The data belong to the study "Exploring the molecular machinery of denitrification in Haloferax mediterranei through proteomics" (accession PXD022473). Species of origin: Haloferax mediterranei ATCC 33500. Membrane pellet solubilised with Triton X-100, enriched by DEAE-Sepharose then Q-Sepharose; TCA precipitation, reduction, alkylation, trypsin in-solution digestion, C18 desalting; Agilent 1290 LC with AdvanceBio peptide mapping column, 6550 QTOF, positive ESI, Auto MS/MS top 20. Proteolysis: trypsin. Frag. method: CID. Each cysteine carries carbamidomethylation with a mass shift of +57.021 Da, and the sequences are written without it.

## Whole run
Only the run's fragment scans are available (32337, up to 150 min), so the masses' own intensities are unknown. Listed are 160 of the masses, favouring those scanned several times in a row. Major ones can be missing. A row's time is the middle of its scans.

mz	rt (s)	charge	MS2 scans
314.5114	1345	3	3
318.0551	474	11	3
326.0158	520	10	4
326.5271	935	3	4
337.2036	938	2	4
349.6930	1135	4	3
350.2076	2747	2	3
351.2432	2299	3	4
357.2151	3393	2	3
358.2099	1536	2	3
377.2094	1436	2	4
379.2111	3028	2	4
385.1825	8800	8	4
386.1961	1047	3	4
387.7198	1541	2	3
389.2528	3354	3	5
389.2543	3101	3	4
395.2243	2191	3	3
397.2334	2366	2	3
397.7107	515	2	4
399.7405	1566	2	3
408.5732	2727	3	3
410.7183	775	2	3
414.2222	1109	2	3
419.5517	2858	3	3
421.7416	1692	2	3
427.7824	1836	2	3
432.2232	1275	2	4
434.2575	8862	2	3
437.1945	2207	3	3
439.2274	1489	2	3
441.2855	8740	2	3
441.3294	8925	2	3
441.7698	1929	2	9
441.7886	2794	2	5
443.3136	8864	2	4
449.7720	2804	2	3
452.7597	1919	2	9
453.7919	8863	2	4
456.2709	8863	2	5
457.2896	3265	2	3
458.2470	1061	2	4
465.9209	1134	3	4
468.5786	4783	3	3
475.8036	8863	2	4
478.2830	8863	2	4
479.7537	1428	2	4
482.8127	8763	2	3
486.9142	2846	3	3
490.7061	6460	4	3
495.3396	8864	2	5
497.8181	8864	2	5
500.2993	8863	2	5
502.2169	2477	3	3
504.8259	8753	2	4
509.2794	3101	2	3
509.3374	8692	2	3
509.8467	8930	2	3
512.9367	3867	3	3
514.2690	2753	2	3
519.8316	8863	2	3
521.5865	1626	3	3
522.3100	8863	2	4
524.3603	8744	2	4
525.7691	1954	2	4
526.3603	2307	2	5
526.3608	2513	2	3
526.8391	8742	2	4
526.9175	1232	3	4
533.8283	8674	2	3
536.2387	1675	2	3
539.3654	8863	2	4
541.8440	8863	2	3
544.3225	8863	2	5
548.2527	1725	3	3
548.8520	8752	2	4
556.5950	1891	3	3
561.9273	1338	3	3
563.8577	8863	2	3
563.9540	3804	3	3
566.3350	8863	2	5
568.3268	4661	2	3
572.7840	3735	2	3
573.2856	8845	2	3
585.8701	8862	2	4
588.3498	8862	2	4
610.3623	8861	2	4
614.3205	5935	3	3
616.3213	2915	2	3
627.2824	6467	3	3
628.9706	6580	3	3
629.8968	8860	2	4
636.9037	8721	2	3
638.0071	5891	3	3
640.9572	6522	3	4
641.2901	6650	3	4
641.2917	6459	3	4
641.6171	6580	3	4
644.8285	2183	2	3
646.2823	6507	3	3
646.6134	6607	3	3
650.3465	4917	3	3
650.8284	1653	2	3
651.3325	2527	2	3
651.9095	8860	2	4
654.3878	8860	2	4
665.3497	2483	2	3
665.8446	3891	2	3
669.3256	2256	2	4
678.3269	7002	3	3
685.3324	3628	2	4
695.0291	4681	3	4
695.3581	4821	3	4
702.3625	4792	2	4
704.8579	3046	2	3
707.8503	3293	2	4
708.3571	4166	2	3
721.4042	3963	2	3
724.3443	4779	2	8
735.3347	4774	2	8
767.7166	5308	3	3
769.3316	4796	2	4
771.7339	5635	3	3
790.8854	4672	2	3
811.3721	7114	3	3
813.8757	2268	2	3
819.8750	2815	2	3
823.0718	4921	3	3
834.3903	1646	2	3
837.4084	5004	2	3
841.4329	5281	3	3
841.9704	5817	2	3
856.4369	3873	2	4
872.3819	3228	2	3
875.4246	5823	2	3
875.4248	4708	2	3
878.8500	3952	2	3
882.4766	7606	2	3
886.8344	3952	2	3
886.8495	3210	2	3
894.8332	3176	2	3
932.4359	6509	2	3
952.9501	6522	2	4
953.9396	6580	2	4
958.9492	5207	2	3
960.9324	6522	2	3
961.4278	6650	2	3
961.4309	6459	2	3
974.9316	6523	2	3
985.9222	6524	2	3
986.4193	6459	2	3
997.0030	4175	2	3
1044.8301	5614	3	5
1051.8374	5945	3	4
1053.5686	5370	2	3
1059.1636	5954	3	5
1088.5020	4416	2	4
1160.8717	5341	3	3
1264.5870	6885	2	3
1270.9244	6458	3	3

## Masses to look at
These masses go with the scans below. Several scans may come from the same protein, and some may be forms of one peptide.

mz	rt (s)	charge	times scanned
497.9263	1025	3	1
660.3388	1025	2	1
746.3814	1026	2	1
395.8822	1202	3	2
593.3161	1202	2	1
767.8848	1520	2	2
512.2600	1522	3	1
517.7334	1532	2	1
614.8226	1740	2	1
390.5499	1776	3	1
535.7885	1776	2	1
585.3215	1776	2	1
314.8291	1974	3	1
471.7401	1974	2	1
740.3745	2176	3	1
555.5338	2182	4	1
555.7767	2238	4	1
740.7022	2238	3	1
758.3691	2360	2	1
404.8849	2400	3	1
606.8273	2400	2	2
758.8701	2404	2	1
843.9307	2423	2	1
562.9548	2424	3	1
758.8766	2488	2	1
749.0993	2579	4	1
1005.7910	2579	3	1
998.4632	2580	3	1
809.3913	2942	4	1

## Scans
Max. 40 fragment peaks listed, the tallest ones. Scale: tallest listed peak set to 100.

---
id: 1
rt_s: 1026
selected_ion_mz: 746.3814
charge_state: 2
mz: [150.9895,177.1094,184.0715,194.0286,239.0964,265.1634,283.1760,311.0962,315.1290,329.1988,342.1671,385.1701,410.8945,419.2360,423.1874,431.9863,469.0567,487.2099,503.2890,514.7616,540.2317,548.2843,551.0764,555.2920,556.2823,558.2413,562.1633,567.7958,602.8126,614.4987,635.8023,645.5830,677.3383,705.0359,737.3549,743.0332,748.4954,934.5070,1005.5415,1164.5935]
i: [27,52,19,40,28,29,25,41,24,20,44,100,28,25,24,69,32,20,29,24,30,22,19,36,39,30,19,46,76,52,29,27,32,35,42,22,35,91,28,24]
Top hit: ATDAGAAPGPKPEPGR - 90%
From: Uncharacterized protein (HFX_6074, I3RAE1)
Labelled peaks:
329.1988 → y3
419.2360 → y8++
487.2099 → b6
540.2317 → b7-H2O
555.2920 → y5
558.2413 → b7
934.5070 → y9
1005.5415 → y10

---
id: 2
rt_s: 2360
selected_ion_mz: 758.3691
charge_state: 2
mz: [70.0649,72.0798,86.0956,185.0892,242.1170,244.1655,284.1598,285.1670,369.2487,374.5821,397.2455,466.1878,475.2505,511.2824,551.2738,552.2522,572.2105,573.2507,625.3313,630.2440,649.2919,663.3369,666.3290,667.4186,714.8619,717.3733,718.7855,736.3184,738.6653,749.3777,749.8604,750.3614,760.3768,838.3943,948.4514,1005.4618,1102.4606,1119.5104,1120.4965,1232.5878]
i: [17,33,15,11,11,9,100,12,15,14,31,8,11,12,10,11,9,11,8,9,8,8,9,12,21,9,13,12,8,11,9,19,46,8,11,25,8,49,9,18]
Top hit: SPVINGGMPSTSGSPK - 90%
From: Uncharacterized protein (HFX_6074, I3RAE1)
Labelled peaks:
70.0649 → imm(P)
72.0798 → imm(V)
86.0956 → imm(L/I)
185.0892 → b2
244.1655 → y2
284.1598 → b3
369.2487 → a4
397.2455 → b4
475.2505 → y5
511.2824 → b5
551.2738 → b6-NH3
625.3313 → b7
663.3369 → y7
666.3290 → y14++
714.8619 → y15++
749.3777 → p-H2O++
749.8604 → p-NH3++
760.3768 → y8
948.4514 → y10
1005.4618 → y11
1119.5104 → y12
1232.5878 → y13

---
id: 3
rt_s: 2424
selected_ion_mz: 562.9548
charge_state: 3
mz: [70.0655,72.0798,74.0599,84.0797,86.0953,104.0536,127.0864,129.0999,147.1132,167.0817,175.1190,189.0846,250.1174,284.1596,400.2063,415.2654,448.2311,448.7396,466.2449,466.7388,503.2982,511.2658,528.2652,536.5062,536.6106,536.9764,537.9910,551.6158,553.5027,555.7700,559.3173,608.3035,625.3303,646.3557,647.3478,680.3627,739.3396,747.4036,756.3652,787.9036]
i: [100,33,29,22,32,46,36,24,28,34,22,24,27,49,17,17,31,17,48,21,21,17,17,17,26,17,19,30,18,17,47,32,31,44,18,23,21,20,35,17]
Relative to scan 2, this peptide measures about 171.12 Da heavier. Recurring here: that scan's b3 and b7. Moved by the same mass: that scan's y5 to 646.3557 (y6 here).
Top hit: SPVINGGMPSTSGSPK(+43.01)K - 85%; alternatively SPVINGGMPSTSGSPKK(+43.01) - 5%
Positional isomers that this scan does not fully resolve.
From: Uncharacterized protein (HFX_6074, I3RAE1)
Labelled peaks, assuming the first:
70.0655 → imm(P)
72.0798 → imm(V)
74.0599 → y1++
84.0797 → imm(K-NH3)
86.0953 → imm(L/I)
104.0536 → imm(M)
147.1132 → y1
167.0817 → b2-H2O
189.0846 → internal ST
284.1596 → b3
415.2654 → y3
466.2449 → y9++
559.3173 → y5
608.3035 → b7-NH3
625.3303 → b7
646.3557 → y6
739.3396 → b8-NH3
747.4036 → y7
756.3652 → b8

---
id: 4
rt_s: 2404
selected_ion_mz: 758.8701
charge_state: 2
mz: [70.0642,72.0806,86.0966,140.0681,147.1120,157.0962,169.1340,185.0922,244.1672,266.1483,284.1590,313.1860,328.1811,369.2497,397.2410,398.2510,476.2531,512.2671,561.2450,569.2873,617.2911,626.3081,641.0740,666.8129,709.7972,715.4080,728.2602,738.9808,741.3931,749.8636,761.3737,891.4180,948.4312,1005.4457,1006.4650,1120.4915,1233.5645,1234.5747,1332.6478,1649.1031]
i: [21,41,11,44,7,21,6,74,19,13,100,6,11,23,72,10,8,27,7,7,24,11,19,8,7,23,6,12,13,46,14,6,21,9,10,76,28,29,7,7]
Against scan 2, the neutral mass is about 1.00 Da heavier. The peaks in common include that scan's b2, b3, b4, y2, y10 and y11. Moved by the same mass: scan 2's y12 to 1120.4915, y13 to 1233.5645.
Top hit: SPVIN(+0.98)GGMPSTSGSPK - 99%
From: Uncharacterized protein (HFX_6074, I3RAE1)
Labelled peaks:
70.0642 → imm(P)
72.0806 → imm(V)
86.0966 → imm(L/I)
147.1120 → y1
157.0962 → a2
185.0922 → b2
244.1672 → y2
266.1483 → b3-H2O
284.1590 → b3
313.1860 → y3-H2O
369.2497 → a4
397.2410 → b4
512.2671 → b5
569.2873 → b6
617.2911 → y13++
626.3081 → b7
666.8129 → y14++
749.8636 → p-H2O++
891.4180 → y9
948.4312 → y10
1005.4457 → y11
1120.4915 → y12
1233.5645 → y13
1234.5747 → y13 iso1
1332.6478 → y14

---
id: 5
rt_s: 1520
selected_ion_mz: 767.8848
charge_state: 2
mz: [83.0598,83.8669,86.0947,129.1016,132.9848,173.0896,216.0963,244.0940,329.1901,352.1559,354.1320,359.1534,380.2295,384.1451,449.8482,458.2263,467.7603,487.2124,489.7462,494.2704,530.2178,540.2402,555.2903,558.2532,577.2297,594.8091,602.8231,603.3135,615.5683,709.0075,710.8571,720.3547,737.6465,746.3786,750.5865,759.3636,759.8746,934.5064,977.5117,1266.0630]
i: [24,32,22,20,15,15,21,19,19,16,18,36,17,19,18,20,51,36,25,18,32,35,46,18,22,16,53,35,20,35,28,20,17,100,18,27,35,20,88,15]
Top hit: ATDAGAAPGPK(+43.01)PEPGR - 35%
From: Uncharacterized protein (HFX_6074, I3RAE1), if the peptide is right
Labelled peaks:
173.0896 → b2
244.0940 → internal DAG
329.1901 → y3
359.1534 → b4
487.2124 → b6
540.2402 → b7-H2O
555.2903 → y5
558.2532 → b7
759.3636 → p-NH3++
977.5117 → y9

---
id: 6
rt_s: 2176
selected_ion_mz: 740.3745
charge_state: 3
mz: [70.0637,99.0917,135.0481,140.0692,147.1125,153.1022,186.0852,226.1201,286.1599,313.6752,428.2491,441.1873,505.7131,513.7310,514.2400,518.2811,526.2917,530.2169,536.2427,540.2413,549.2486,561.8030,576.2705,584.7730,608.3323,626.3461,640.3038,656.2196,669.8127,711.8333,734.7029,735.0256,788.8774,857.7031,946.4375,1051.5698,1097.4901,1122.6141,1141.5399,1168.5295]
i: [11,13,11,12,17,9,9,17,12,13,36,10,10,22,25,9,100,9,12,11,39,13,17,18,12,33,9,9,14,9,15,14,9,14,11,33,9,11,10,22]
Top hit: ERPEQGTNGGAAPQSLPTPPSK - 90%
From: Uncharacterized protein (HFX_6074, I3RAE1)
Labelled peaks:
70.0637 → imm(P)
147.1125 → y1
186.0852 → internal QG
313.6752 → y6++
428.2491 → y4
513.7310 → b10++
526.2917 → y10++
540.2413 → b11-H2O++
549.2486 → b11++
561.8030 → y11++
584.7730 → b12++
608.3323 → y6-H2O
626.3461 → y6
640.3038 → b5
734.7029 → p-NH3+++
788.8774 → b16-NH3++
1051.5698 → y10
1097.4901 → b11
1122.6141 → y11
1168.5295 → b12

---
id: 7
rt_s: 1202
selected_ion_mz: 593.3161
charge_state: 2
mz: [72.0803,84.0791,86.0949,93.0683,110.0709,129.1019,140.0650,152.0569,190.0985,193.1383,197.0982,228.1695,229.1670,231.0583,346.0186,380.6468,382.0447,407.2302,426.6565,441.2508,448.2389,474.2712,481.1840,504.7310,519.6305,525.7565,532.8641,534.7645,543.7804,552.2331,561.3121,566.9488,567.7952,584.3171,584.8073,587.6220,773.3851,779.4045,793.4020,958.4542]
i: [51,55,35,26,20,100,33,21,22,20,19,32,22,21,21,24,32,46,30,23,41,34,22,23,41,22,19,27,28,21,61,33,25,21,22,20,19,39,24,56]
Top hit: VKGEHLDIM(+15.99)K - 90%
From: Uncharacterized protein (HFX_6074, I3RAE1)
Labelled peaks:
72.0803 → imm(V)
84.0791 → imm(K-NH3)
86.0949 → imm(L/I)
110.0709 → imm(H)
129.1019 → y1-H2O
228.1695 → b2
407.2302 → y3
543.7804 → y9++
561.3121 → p-CH4SO++
584.3171 → p-H2O++
584.8073 → p-NH3++
779.4045 → b7
958.4542 → y8

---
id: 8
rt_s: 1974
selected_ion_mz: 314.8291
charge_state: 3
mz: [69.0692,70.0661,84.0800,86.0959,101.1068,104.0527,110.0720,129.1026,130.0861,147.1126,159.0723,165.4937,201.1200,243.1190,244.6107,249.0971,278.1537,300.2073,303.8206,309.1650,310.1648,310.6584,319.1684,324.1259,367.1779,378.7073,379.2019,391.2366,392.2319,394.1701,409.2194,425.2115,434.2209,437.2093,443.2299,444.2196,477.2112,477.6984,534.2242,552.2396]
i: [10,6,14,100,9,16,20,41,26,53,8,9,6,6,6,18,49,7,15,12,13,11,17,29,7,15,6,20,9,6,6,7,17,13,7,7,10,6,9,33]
Top hit: GEHLDIMK - 99%
From: Uncharacterized protein (HFX_6074, I3RAE1)
Labelled peaks:
84.0800 → imm(K-NH3)
86.0959 → imm(L/I)
101.1068 → imm(K)
104.0527 → imm(M)
110.0720 → imm(H)
129.1026 → y1-H2O
130.0861 → y1-NH3
147.1126 → y1
278.1537 → y2
324.1259 → b3
378.7073 → y6++
391.2366 → y3
409.2194 → a4
434.2209 → y7-H2O++
437.2093 → b4
443.2299 → y7++
534.2242 → b5-H2O
552.2396 → b5

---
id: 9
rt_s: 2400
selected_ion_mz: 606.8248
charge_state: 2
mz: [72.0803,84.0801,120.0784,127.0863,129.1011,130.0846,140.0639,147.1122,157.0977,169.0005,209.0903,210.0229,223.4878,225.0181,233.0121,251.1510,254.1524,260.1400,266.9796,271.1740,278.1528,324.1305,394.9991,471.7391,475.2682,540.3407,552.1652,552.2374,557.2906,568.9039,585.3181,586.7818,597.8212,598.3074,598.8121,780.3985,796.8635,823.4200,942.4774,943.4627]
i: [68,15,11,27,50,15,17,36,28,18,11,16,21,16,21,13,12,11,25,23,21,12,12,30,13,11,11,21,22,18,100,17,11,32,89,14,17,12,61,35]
Top hit: VK(+43.01)GEHLDIMK - 35%
From: Uncharacterized protein (HFX_6074, I3RAE1), if the peptide is right
Labelled peaks:
72.0803 → imm(V)
84.0801 → imm(K-NH3)
129.1011 → y1-H2O
130.0846 → y1-NH3
147.1122 → y1
254.1524 → b2-NH3
260.1400 → y2-H2O
271.1740 → b2
278.1528 → y2
324.1305 → internal GEH
471.7391 → y8++
557.2906 → y9++
597.8212 → p-H2O++
598.3074 → p-NH3++
942.4774 → y8

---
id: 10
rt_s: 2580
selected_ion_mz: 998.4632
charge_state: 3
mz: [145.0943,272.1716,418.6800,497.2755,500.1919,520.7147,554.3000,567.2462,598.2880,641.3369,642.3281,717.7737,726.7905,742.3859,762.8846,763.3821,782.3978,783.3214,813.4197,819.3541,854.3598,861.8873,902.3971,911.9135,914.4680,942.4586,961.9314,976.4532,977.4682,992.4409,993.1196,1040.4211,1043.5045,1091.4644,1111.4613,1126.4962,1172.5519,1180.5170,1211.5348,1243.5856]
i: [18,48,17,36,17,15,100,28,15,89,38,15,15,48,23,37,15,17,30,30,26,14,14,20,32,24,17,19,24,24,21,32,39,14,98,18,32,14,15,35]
Top hit: THQEATDAGEAPSSSPALAEETATSGPQPR - 99%
From: Uncharacterized protein (HFX_6074, I3RAE1)
Labelled peaks:
272.1716 → y2
418.6800 → b8-H2O++
497.2755 → y4
520.7147 → b10++
554.3000 → y5
567.2462 → b5
641.3369 → y6
726.7905 → b15-NH3++
742.3859 → y7
762.8846 → y15++
763.3821 → y15++ iso1
783.3214 → b7
813.4197 → y8
819.3541 → b17++
854.3598 → b8
902.3971 → b19-H2O++
914.4680 → y9
977.4682 → y20++
992.4409 → p-H2O+++
1040.4211 → b10
1043.5045 → y10
1111.4613 → b11
1126.4962 → b23++
1172.5519 → y11
1211.5348 → b25-H2O++
1243.5856 → y12

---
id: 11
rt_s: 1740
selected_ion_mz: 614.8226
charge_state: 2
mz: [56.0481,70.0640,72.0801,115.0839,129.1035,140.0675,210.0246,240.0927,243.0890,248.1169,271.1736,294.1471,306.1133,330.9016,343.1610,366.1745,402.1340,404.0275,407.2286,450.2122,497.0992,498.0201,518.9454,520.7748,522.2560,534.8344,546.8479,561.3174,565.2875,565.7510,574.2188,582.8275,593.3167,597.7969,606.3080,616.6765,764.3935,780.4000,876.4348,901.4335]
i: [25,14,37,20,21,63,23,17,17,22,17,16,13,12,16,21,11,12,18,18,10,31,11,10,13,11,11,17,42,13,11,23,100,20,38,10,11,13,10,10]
Top hit: VK(+43.01)GEHLDIM(+15.99)K - 85%
From: Uncharacterized protein (HFX_6074, I3RAE1)
Labelled peaks:
72.0801 → imm(V)
271.1736 → b2
294.1471 → y2
366.1745 → internal HLD
407.2286 → y3
522.2560 → y4
565.2875 → y9++
606.3080 → p-NH3++
901.4335 → y7

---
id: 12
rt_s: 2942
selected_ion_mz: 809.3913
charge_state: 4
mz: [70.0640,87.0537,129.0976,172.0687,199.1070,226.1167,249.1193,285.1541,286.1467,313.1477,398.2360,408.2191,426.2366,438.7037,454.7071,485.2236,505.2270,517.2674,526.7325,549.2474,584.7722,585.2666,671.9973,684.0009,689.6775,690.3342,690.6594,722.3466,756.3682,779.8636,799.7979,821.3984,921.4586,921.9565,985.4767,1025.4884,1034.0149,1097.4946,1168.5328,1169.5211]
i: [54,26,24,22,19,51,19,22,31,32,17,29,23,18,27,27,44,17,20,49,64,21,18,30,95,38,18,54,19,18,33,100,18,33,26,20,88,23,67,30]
Relative to scan 6, the neutral mass is about 1015.43 Da heavier. Recurring here: that scan's b11, b11++, b12 and b12++. Shifted by that mass, divided by the ion's charge: scan 6's y6++ to 821.3984 (y16++ here), y10++ to 1034.0149 (y20++ here).
Top hit: ERPEQGTNGGAAPQSLPTPPSKN(+0.98)GMDVSPTGR - 70%
From: Uncharacterized protein (HFX_6074, I3RAE1), if the peptide is right
Labelled peaks:
70.0640 → imm(P)
87.0537 → imm(N)
199.1070 → internal PT
226.1167 → internal PQ
286.1467 → b2
313.1477 → internal PQS
426.2366 → internal PQSL
485.2236 → b9++
505.2270 → b10-NH3++
517.2674 → y5
549.2474 → b11++
584.7722 → b12++
689.6775 → y20+++
722.3466 → y14++
821.3984 → y16++
921.4586 → y18++
921.9565 → y18++ iso1
985.4767 → y19++
1025.4884 → y20-NH3++
1034.0149 → y20++
1097.4946 → b11
1168.5328 → b12

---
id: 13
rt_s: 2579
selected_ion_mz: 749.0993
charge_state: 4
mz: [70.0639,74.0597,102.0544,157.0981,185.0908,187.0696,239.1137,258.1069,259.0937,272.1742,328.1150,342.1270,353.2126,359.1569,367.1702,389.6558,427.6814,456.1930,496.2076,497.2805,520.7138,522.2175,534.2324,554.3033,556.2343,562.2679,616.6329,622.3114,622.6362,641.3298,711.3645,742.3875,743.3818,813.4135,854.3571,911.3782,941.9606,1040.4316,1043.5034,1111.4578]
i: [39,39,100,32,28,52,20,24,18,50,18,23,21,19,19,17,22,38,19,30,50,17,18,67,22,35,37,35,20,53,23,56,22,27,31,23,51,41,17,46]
The same neutral mass as scan 10, at another charge and at about the same time. Recurring here: scan 10's b11, y2, y4, y5, y6, y7, y8 and y10.
Top hit: THQEATDAGEAPSSSPALAEETATSGPQPR - 99%
From: Uncharacterized protein (HFX_6074, I3RAE1)
Labelled peaks:
70.0639 → imm(P)
74.0597 → a1
102.0544 → imm(E)
157.0981 → internal PS-CO
185.0908 → internal PS
187.0696 → internal DA
239.1137 → b2
258.1069 → internal QE
272.1742 → y2
359.1569 → internal ATDA
367.1702 → b3
427.6814 → b8++
456.1930 → b9++
496.2076 → b4
497.2805 → y4
520.7138 → b10++
554.3033 → y5
556.2343 → b11++
641.3298 → y6
742.3875 → y7
813.4135 → y8
854.3571 → b8
911.3782 → b9
941.9606 → y19++
1040.4316 → b10
1043.5034 → y10
1111.4578 → b11

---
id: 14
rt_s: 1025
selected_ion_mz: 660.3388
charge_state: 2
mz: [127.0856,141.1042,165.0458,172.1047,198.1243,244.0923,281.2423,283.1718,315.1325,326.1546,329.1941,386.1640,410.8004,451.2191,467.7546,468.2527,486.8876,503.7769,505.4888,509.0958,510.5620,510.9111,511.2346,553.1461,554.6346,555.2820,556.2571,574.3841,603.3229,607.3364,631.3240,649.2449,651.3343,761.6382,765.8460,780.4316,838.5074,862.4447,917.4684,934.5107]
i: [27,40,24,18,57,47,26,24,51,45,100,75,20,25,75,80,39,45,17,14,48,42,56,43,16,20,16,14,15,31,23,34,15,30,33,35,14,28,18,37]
Relative to scan 1, the neutral mass is about 172.09 Da lighter. Recurring here: that scan's y3, y5 and y9. Moved by the same mass: scan 1's b6 to 315.1325 (b4 here), b7 to 386.1640 (b5 here).
Top hit: DAGAAPGPKPEPGR - 99%
From: Uncharacterized protein (HFX_6074, I3RAE1)
Labelled peaks:
244.0923 → b3
315.1325 → b4
329.1941 → y3
386.1640 → b5
467.7546 → y9++
468.2527 → y9++ iso1
555.2820 → y5
651.3343 → p-H2O++
780.4316 → y7
862.4447 → b10
917.4684 → y9-NH3
934.5107 → y9

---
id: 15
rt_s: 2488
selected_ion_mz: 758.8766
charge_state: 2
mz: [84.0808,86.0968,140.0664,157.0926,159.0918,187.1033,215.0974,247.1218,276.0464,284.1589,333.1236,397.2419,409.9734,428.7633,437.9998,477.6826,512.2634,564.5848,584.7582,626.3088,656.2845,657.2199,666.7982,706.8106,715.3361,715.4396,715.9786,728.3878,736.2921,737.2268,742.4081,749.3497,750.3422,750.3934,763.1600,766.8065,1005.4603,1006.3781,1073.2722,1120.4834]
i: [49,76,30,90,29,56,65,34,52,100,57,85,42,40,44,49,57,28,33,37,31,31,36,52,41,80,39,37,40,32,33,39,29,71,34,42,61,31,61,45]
Top hit: SPVIN(+0.98)GGMPSTSGSPK - 25%
From: Uncharacterized protein (HFX_6074, I3RAE1), if the peptide is right
Labelled peaks:
84.0808 → imm(K-NH3)
86.0968 → imm(L/I)
284.1589 → b3
397.2419 → b4
512.2634 → b5
626.3088 → b7
1005.4603 → y11
1120.4834 → y12

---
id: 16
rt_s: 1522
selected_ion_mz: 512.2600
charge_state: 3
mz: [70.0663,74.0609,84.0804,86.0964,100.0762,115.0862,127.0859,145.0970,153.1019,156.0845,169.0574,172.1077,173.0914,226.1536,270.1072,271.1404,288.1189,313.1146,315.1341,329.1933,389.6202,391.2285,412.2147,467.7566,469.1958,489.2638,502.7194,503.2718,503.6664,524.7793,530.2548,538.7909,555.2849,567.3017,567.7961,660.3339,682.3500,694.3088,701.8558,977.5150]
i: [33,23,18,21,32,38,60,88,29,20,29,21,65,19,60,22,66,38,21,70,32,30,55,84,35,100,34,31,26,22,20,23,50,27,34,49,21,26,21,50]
Top hit: ATDAGAAPGPK(+43.01)PEPGR - 40%
From: Uncharacterized protein (HFX_6074, I3RAE1), if the peptide is right
Labelled peaks:
70.0663 → imm(P)
74.0609 → imm(T)
145.0970 → a2
173.0914 → b2
270.1072 → b3-H2O
271.1404 → internal AGAA
288.1189 → b3
329.1933 → y3
489.2638 → y9++
524.7793 → y10++
555.2849 → y5
694.3088 → b9-H2O
977.5150 → y9

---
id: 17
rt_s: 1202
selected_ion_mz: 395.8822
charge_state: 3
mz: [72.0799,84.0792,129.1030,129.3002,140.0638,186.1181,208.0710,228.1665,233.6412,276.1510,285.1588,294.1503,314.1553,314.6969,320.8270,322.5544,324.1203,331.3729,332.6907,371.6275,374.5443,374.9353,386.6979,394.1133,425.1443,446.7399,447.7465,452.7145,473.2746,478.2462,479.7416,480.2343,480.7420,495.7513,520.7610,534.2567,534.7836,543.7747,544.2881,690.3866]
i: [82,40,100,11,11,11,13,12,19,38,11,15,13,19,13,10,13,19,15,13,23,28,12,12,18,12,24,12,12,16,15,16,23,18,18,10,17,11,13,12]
Compared with scan 11, this peptide measures about 43.01 Da lighter. Recurring here: scan 11's y2. Shifted by that mass, divided by the ion's charge: that scan's b2 to 228.1665, y9++ to 543.7747.
Top hit: VKGEHLDIM(+15.99)K - 99%
From: Uncharacterized protein (HFX_6074, I3RAE1)
Labelled peaks:
72.0799 → imm(V)
84.0792 → imm(K-NH3)
228.1665 → b2
276.1510 → b5++
294.1503 → y2
332.6907 → b6++
374.5443 → p-CH4SO+++
386.6979 → y6++
446.7399 → b8++
479.7416 → y8++
534.2567 → b5-NH3
534.7836 → y9-H2O++
543.7747 → y9++

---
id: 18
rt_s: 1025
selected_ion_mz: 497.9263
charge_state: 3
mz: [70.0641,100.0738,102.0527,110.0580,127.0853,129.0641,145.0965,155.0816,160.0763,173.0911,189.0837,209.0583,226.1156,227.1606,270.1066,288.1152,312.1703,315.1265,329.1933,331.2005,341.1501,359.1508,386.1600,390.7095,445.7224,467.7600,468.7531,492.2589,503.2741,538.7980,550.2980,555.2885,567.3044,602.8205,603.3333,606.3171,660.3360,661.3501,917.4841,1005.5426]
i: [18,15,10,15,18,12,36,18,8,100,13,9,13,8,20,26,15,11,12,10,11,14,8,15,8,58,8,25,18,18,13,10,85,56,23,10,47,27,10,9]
Same neutral mass as scan 1, at another charge and at about the same time. Recurring here: scan 1's y3, y5 and y10.
Top hit: ATDAGAAPGPKPEPGR - 99%
From: Uncharacterized protein (HFX_6074, I3RAE1)
Labelled peaks:
70.0641 → imm(P)
129.0641 → internal AG
145.0965 → a2
155.0816 → b2-H2O
173.0911 → b2
226.1156 → internal APG
270.1066 → b3-H2O
288.1152 → b3
312.1703 → y3-NH3
315.1265 → internal DAGA
329.1933 → y3
341.1501 → b4-H2O
359.1508 → b4
467.7600 → y9++
503.2741 → y10++
538.7980 → y11++
555.2885 → y5
567.3044 → y12++
602.8205 → y13++
660.3360 → y14++
917.4841 → y9-NH3
1005.5426 → y10

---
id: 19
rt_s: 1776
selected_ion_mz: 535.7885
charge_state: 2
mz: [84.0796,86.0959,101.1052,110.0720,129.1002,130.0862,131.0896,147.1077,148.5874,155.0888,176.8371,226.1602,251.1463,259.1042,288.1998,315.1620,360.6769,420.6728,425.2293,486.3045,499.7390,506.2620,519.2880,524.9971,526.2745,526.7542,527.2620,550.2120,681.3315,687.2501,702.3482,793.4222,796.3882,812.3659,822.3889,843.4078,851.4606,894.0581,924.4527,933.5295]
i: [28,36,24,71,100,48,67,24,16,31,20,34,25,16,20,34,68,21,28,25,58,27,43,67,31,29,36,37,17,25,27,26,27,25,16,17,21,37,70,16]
Top hit: KGEHLDIMK - 95%
From: Uncharacterized protein (HFX_6074, I3RAE1)
Labelled peaks:
84.0796 → imm(K-NH3)
86.0959 → imm(L/I)
110.0720 → imm(H)
130.0862 → y1-NH3
315.1620 → b3
506.2620 → y4
793.4222 → b7
924.4527 → b8

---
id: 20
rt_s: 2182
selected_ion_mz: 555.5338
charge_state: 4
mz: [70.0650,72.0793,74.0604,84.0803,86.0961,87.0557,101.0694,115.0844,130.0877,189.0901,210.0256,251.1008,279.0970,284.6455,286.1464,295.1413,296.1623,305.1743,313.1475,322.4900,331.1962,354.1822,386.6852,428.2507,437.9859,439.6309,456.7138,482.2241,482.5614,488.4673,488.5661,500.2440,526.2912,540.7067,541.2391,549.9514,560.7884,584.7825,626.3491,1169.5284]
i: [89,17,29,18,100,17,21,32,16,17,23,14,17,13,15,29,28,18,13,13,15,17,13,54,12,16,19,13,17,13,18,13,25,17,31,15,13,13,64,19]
Same neutral mass as scan 6, in a different charge state and at about the same time. The peaks in common include that scan's y4, y6 and y10++.
Top hit: ERPEQGTNGGAAPQSLPTPPSK - 90%
From: Uncharacterized protein (HFX_6074, I3RAE1)
Labelled peaks:
70.0650 → imm(P)
74.0604 → y1++
84.0803 → imm(K-NH3)
86.0961 → imm(L/I)
87.0557 → imm(N)
101.0694 → imm(Q)
130.0877 → y1-NH3
286.1464 → b2
295.1413 → internal PQS-H2O
296.1623 → internal PTP
313.1475 → internal PQS
331.1962 → y3
428.2507 → y4
456.7138 → b8++
526.2912 → y10++
626.3491 → y6

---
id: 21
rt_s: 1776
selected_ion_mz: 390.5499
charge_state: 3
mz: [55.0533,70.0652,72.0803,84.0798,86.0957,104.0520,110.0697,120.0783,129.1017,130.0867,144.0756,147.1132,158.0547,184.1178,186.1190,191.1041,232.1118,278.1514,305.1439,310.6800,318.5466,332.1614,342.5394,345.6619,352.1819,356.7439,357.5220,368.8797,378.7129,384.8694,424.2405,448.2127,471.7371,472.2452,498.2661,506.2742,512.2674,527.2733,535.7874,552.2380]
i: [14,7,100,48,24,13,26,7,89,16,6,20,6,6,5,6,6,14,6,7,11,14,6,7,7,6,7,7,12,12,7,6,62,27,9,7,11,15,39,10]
Relative to scan 17, the neutral mass is about 16.00 Da lighter. Moved by the same mass, divided by the ion's charge: scan 17's y2 to 278.1514, y8++ to 471.7371, y9++ to 535.7874.
Top hit: VKGEHLDIMK - 99%
From: Uncharacterized protein (HFX_6074, I3RAE1)
Labelled peaks:
72.0803 → imm(V)
84.0798 → imm(K-NH3)
86.0957 → imm(L/I)
104.0520 → imm(M)
110.0697 → imm(H)
129.1017 → y1-H2O
130.0867 → y1-NH3
147.1132 → y1
278.1514 → y2
378.7129 → y6++
384.8694 → p-NH3+++
471.7371 → y8++
506.2742 → y4
512.2674 → b9++
527.2733 → y9-NH3++
535.7874 → y9++

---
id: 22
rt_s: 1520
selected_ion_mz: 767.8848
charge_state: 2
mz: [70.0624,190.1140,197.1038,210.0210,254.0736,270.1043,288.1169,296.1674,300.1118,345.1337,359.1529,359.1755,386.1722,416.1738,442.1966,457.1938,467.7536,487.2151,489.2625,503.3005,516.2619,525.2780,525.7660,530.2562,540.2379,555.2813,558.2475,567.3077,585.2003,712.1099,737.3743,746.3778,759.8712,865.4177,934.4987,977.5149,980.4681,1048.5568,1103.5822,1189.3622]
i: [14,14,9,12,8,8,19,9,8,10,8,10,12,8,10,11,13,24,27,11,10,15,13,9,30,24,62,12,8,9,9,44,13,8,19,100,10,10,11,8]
Top hit: ATDAGAAPGPK(+43.01)PEPGR - 40%
From: Uncharacterized protein (HFX_6074, I3RAE1), if the peptide is right
Labelled peaks:
70.0624 → imm(P)
270.1043 → b3-H2O
288.1169 → b3
359.1529 → b4
416.1738 → b5
487.2151 → b6
489.2625 → y9++
516.2619 → y10-NH3++
530.2562 → b12-H2O++
540.2379 → b7-H2O
555.2813 → y5
558.2475 → b7
977.5149 → y9
980.4681 → b11
1048.5568 → y10

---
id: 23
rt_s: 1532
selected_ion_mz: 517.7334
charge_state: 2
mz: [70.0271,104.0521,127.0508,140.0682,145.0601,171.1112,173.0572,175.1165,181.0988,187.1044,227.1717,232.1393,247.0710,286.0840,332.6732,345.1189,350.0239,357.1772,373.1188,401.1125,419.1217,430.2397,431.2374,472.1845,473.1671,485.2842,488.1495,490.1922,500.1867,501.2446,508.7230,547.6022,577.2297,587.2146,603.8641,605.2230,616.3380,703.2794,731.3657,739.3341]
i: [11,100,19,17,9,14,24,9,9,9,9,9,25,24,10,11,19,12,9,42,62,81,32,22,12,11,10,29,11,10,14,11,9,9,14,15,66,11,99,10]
Top hit: N(+0.98)GMDVSPTGR - 98%
From: Uncharacterized protein (HFX_6074, I3RAE1)
Labelled peaks:
104.0521 → imm(M)
145.0601 → a2
173.0572 → b2
175.1165 → y1
232.1393 → y2
286.0840 → b3-H2O
357.1772 → y7-H2O++
401.1125 → b4-H2O
419.1217 → b4
430.2397 → y4
508.7230 → p-H2O++
577.2297 → a6
587.2146 → b6-H2O
605.2230 → b6
616.3380 → y6
731.3657 → y7

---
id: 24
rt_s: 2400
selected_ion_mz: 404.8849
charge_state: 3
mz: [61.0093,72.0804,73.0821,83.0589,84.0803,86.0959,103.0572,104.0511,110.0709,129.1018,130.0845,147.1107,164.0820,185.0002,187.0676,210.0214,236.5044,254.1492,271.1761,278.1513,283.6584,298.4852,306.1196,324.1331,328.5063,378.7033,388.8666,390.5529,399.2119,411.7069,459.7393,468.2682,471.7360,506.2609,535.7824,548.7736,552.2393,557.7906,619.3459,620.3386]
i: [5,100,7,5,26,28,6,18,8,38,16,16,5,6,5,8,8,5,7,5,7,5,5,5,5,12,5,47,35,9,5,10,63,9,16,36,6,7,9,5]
Relative to scan 11, this peptide measures about 16.00 Da lighter. Recurring here: scan 11's b2. Shifted by that mass: that scan's y2 to 278.1513, y4 to 506.2609.
Top hit: (+43.01)-VKGEHLDIMK - 55%; alternatively VK(+43.01)GEHLDIMK - 25%
Positional isomers that this scan does not fully resolve.
From: Uncharacterized protein (HFX_6074, I3RAE1), if the peptide is right
Labelled peaks, assuming the first:
72.0804 → imm(V)
84.0803 → imm(K-NH3)
86.0959 → imm(L/I)
104.0511 → imm(M)
110.0709 → imm(H)
129.1018 → y1-H2O
130.0845 → y1-NH3
147.1107 → y1
254.1492 → b2-NH3
271.1761 → b2
278.1513 → y2
378.7033 → y6++
399.2119 → p-NH3+++
411.7069 → b7++
459.7393 → b8-NH3++
471.7360 → y8++
506.2609 → y4
535.7824 → y9++
619.3459 → y5

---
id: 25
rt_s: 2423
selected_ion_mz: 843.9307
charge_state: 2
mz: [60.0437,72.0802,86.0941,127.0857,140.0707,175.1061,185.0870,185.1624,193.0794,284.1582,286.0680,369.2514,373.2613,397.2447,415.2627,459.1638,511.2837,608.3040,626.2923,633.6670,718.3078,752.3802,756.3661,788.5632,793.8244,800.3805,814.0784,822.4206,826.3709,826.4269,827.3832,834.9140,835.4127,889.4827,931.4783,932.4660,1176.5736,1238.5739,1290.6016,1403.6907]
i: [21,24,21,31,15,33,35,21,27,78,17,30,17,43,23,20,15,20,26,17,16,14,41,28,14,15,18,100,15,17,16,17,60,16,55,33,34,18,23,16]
Top hit: SPVINGGMPSTSGSPK(+43.01)K - 30%; alternatively SPVINGGMPSTSGSPKK(+43.01) - 10%
Positional isomers that this scan does not fully resolve.
From: Uncharacterized protein (HFX_6074, I3RAE1), if the peptide is right
Labelled peaks, assuming the first:
60.0437 → a1
72.0802 → imm(V)
86.0941 → imm(L/I)
284.1582 → b3
397.2447 → b4
415.2627 → y3
511.2837 → b5
608.3040 → b7-NH3
756.3661 → b8
834.9140 → p-H2O++
835.4127 → p-NH3++
931.4783 → y9
1290.6016 → y13
1403.6907 → y14

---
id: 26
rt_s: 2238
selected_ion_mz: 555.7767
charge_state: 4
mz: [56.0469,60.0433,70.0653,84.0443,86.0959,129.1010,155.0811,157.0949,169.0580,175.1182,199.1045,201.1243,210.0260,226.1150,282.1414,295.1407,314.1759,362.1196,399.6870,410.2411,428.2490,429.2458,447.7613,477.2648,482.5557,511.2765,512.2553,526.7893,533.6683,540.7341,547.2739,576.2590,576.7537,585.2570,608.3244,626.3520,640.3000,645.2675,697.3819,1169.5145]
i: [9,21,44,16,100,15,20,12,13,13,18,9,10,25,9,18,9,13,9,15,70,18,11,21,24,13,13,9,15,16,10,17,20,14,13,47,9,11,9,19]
Relative to scan 6, this peptide measures about 0.98 Da heavier. Recurring here: scan 6's b5, y4 and y6. Moved by the same mass, divided by the ion's charge: scan 6's b12 to 1169.5145, b12++ to 585.2570.
Top hit: ERPEQGTN(+0.98)GGAAPQSLPTPPSK - 75%
From: Uncharacterized protein (HFX_6074, I3RAE1), if the peptide is right
Labelled peaks:
60.0433 → imm(S)
70.0653 → imm(P)
84.0443 → imm(E-H2O)
86.0959 → imm(L/I)
129.1010 → y1-H2O
157.0949 → y3-H2O++
201.1243 → internal SL
282.1414 → internal PPS
314.1759 → y3-NH3
399.6870 → b7++
410.2411 → y4-H2O
428.2490 → y4
512.2553 → b4
540.7341 → b11-H2O++
576.2590 → b12-H2O++
576.7537 → b12-NH3++
585.2570 → b12++
626.3520 → y6
640.3000 → b5
1169.5145 → b12

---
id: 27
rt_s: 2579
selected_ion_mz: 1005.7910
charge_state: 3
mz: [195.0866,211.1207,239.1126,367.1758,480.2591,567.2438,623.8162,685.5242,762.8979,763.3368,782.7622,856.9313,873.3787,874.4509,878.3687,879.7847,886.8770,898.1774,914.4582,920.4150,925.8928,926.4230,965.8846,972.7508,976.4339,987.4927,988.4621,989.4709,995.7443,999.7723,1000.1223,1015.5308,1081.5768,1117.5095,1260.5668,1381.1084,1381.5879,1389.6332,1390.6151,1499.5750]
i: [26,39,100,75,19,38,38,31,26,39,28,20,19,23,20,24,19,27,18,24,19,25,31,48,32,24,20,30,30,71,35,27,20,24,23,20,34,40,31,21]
Top hit: unassigned

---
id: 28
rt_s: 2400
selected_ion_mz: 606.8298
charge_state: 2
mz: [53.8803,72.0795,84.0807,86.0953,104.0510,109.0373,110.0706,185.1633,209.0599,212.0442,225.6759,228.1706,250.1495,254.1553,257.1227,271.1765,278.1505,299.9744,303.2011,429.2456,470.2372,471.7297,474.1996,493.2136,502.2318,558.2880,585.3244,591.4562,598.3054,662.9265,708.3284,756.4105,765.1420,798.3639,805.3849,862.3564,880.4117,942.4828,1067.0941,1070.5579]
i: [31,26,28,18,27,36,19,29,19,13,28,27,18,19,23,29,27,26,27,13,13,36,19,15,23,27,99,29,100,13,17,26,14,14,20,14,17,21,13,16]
Top hit: no reliable match

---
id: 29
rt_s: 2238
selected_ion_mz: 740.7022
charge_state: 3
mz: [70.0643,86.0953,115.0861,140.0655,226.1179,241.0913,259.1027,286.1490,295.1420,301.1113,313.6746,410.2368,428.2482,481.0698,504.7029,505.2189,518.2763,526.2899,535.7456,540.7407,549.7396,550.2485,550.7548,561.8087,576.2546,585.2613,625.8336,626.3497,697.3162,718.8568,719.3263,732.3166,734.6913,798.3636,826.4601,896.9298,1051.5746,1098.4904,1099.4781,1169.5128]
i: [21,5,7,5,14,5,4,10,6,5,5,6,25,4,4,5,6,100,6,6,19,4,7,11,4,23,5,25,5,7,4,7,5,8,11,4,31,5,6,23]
Against scan 20, this peptide measures about 0.98 Da heavier. The peaks in common include scan 20's b2, y4, y6 and y10++.
Top hit: ERPEQGTN(+0.98)GGAAPQSLPTPPSK - 85%
From: Uncharacterized protein (HFX_6074, I3RAE1)
Labelled peaks:
70.0643 → imm(P)
86.0953 → imm(L/I)
226.1179 → internal PQ
286.1490 → b2
301.1113 → internal N(+0.98)GGA
313.6746 → y6++
410.2368 → y4-H2O
428.2482 → y4
505.2189 → b10-H2O++
526.2899 → y10++
540.7407 → b11-H2O++
549.7396 → b11++
561.8087 → y11++
576.2546 → b12-H2O++
585.2613 → b12++
625.8336 → y13++
626.3497 → y6
697.3162 → b6
732.3166 → b15-H2O++
734.6913 → p-H2O+++
798.3636 → b7
826.4601 → y8
896.9298 → b18++
1051.5746 → y10
1098.4904 → b11
1169.5128 → b12

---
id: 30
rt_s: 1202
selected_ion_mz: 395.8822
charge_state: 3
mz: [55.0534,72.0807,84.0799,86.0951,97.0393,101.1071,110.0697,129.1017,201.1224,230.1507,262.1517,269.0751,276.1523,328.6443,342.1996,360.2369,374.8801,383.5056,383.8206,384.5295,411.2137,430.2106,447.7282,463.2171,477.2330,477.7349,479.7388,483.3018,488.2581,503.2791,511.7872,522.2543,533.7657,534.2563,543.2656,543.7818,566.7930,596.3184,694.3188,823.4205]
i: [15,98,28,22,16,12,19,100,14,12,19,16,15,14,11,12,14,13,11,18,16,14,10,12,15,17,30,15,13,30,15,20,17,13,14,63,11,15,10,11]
Same precursor as scan 17 and at about the same time. Recurring here: that scan's b5++, y8++ and y9++.
Top hit: VKGEHLDIM(+15.99)K - 90%
From: Uncharacterized protein (HFX_6074, I3RAE1)
Labelled peaks:
72.0807 → imm(V)
84.0799 → imm(K-NH3)
86.0951 → imm(L/I)
101.1071 → imm(K)
110.0697 → imm(H)
129.1017 → y1-H2O
230.1507 → y2-CH4SO
276.1523 → b5++
342.1996 → internal LDI
479.7388 → y8++
511.7872 → y9-CH4SO++
522.2543 → y4
543.7818 → y9++

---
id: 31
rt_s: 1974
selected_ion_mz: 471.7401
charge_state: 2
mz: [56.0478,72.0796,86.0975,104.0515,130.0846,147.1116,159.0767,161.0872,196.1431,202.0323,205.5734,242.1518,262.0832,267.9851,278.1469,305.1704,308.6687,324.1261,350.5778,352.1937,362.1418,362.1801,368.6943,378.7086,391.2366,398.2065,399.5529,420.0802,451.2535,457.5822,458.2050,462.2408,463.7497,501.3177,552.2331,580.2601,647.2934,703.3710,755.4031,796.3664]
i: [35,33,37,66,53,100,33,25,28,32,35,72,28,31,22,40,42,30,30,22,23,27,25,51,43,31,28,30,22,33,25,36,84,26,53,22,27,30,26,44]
Same neutral mass as scan 8, in a different charge state and at about the same time. The peaks in common include scan 8's b3, b5, y1, y2, y3 and y6++.
Top hit: GEHLDIMK - 95%
From: Uncharacterized protein (HFX_6074, I3RAE1)
Labelled peaks:
86.0975 → imm(L/I)
104.0515 → imm(M)
130.0846 → y1-NH3
147.1116 → y1
159.0767 → a2
278.1469 → y2
324.1261 → b3
378.7086 → y6++
391.2366 → y3
552.2331 → b5
796.3664 → b7

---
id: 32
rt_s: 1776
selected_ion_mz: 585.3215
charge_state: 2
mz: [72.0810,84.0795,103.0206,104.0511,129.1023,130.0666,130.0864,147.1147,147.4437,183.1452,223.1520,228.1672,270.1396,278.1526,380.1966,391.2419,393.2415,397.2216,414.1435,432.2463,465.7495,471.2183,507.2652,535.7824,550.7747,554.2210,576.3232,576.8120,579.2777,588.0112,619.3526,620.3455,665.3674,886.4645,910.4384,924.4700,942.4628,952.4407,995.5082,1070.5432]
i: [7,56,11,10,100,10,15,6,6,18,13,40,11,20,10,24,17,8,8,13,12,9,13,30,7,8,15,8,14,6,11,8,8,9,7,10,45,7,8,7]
The same neutral mass as scan 21, in a different charge state and at about the same time. The peaks in common include scan 21's y1, y2 and y9++.
Top hit: VKGEHLDIMK - 99%
From: Uncharacterized protein (HFX_6074, I3RAE1)
Labelled peaks:
72.0810 → imm(V)
84.0795 → imm(K-NH3)
104.0511 → imm(M)
129.1023 → y1-H2O
130.0864 → y1-NH3
147.1147 → y1
228.1672 → b2
278.1526 → y2
391.2419 → y3
535.7824 → y9++
576.3232 → p-H2O++
576.8120 → p-NH3++
619.3526 → y5
924.4700 → y8-H2O
942.4628 → y8

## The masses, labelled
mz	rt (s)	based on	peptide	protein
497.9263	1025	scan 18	ATDAGAAPGPKPEPGR	Uncharacterized protein (I3RAE1)
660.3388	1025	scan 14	DAGAAPGPKPEPGR	Uncharacterized protein (I3RAE1)
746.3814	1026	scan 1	ATDAGAAPGPKPEPGR	Uncharacterized protein (I3RAE1)
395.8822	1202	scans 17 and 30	VKGEHLDIM(+15.99)K	Uncharacterized protein (I3RAE1)
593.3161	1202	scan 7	VKGEHLDIM(+15.99)K	Uncharacterized protein (I3RAE1)
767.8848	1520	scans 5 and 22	ATDAGAAPGPK(+43.01)PEPGR (only a guess)	Uncharacterized protein (I3RAE1), if the peptide is right
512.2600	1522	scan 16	ATDAGAAPGPK(+43.01)PEPGR (only a guess)	Uncharacterized protein (I3RAE1), if the peptide is right
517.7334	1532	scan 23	N(+0.98)GMDVSPTGR	Uncharacterized protein (I3RAE1)
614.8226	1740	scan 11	VK(+43.01)GEHLDIM(+15.99)K	Uncharacterized protein (I3RAE1)
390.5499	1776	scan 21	VKGEHLDIMK	Uncharacterized protein (I3RAE1)
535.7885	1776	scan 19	KGEHLDIMK	Uncharacterized protein (I3RAE1)
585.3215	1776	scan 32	VKGEHLDIMK	Uncharacterized protein (I3RAE1)
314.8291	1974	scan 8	GEHLDIMK	Uncharacterized protein (I3RAE1)
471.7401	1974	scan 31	GEHLDIMK	Uncharacterized protein (I3RAE1)
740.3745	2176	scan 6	ERPEQGTNGGAAPQSLPTPPSK	Uncharacterized protein (I3RAE1)
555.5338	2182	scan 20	ERPEQGTNGGAAPQSLPTPPSK	Uncharacterized protein (I3RAE1)
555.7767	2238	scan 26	ERPEQGTN(+0.98)GGAAPQSLPTPPSK (uncertain)	Uncharacterized protein (I3RAE1), if the peptide is right
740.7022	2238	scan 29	ERPEQGTN(+0.98)GGAAPQSLPTPPSK	Uncharacterized protein (I3RAE1)
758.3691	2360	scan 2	SPVINGGMPSTSGSPK	Uncharacterized protein (I3RAE1)
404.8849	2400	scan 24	(+43.01)-VKGEHLDIMK (uncertain)	Uncharacterized protein (I3RAE1), if the peptide is right
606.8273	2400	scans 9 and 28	VK(+43.01)GEHLDIMK (only a guess)	Uncharacterized protein (I3RAE1), if the peptide is right
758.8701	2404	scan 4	SPVIN(+0.98)GGMPSTSGSPK	Uncharacterized protein (I3RAE1)
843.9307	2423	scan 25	SPVINGGMPSTSGSPK(+43.01)K (only a guess)	Uncharacterized protein (I3RAE1), if the peptide is right
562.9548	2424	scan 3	SPVINGGMPSTSGSPK(+43.01)K (site uncertain)	Uncharacterized protein (I3RAE1)
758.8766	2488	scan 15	SPVIN(+0.98)GGMPSTSGSPK (only a guess)	Uncharacterized protein (I3RAE1), if the peptide is right
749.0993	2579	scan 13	THQEATDAGEAPSSSPALAEETATSGPQPR	Uncharacterized protein (I3RAE1)
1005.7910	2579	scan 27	unknown	-
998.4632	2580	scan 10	THQEATDAGEAPSSSPALAEETATSGPQPR	Uncharacterized protein (I3RAE1)
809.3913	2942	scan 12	ERPEQGTNGGAAPQSLPTPPSKN(+0.98)GMDVSPTGR (uncertain)	Uncharacterized protein (I3RAE1), if the peptide is right

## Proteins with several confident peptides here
- Scans 1, 2, 3, 4, 6, 7, 8, 10, 11, 13, 14, 17, 18, 19, 20, 21, 23, 29, 30, 31 and 32: 10 peptides of Uncharacterized protein (HFX_6074, I3RAE1). These scans cover residues 37-66, 70-134 and 181-190 of its 213 residues. Scans 5, 9, 12, 15, 16, 22, 24, 25 and 26 may belong here too.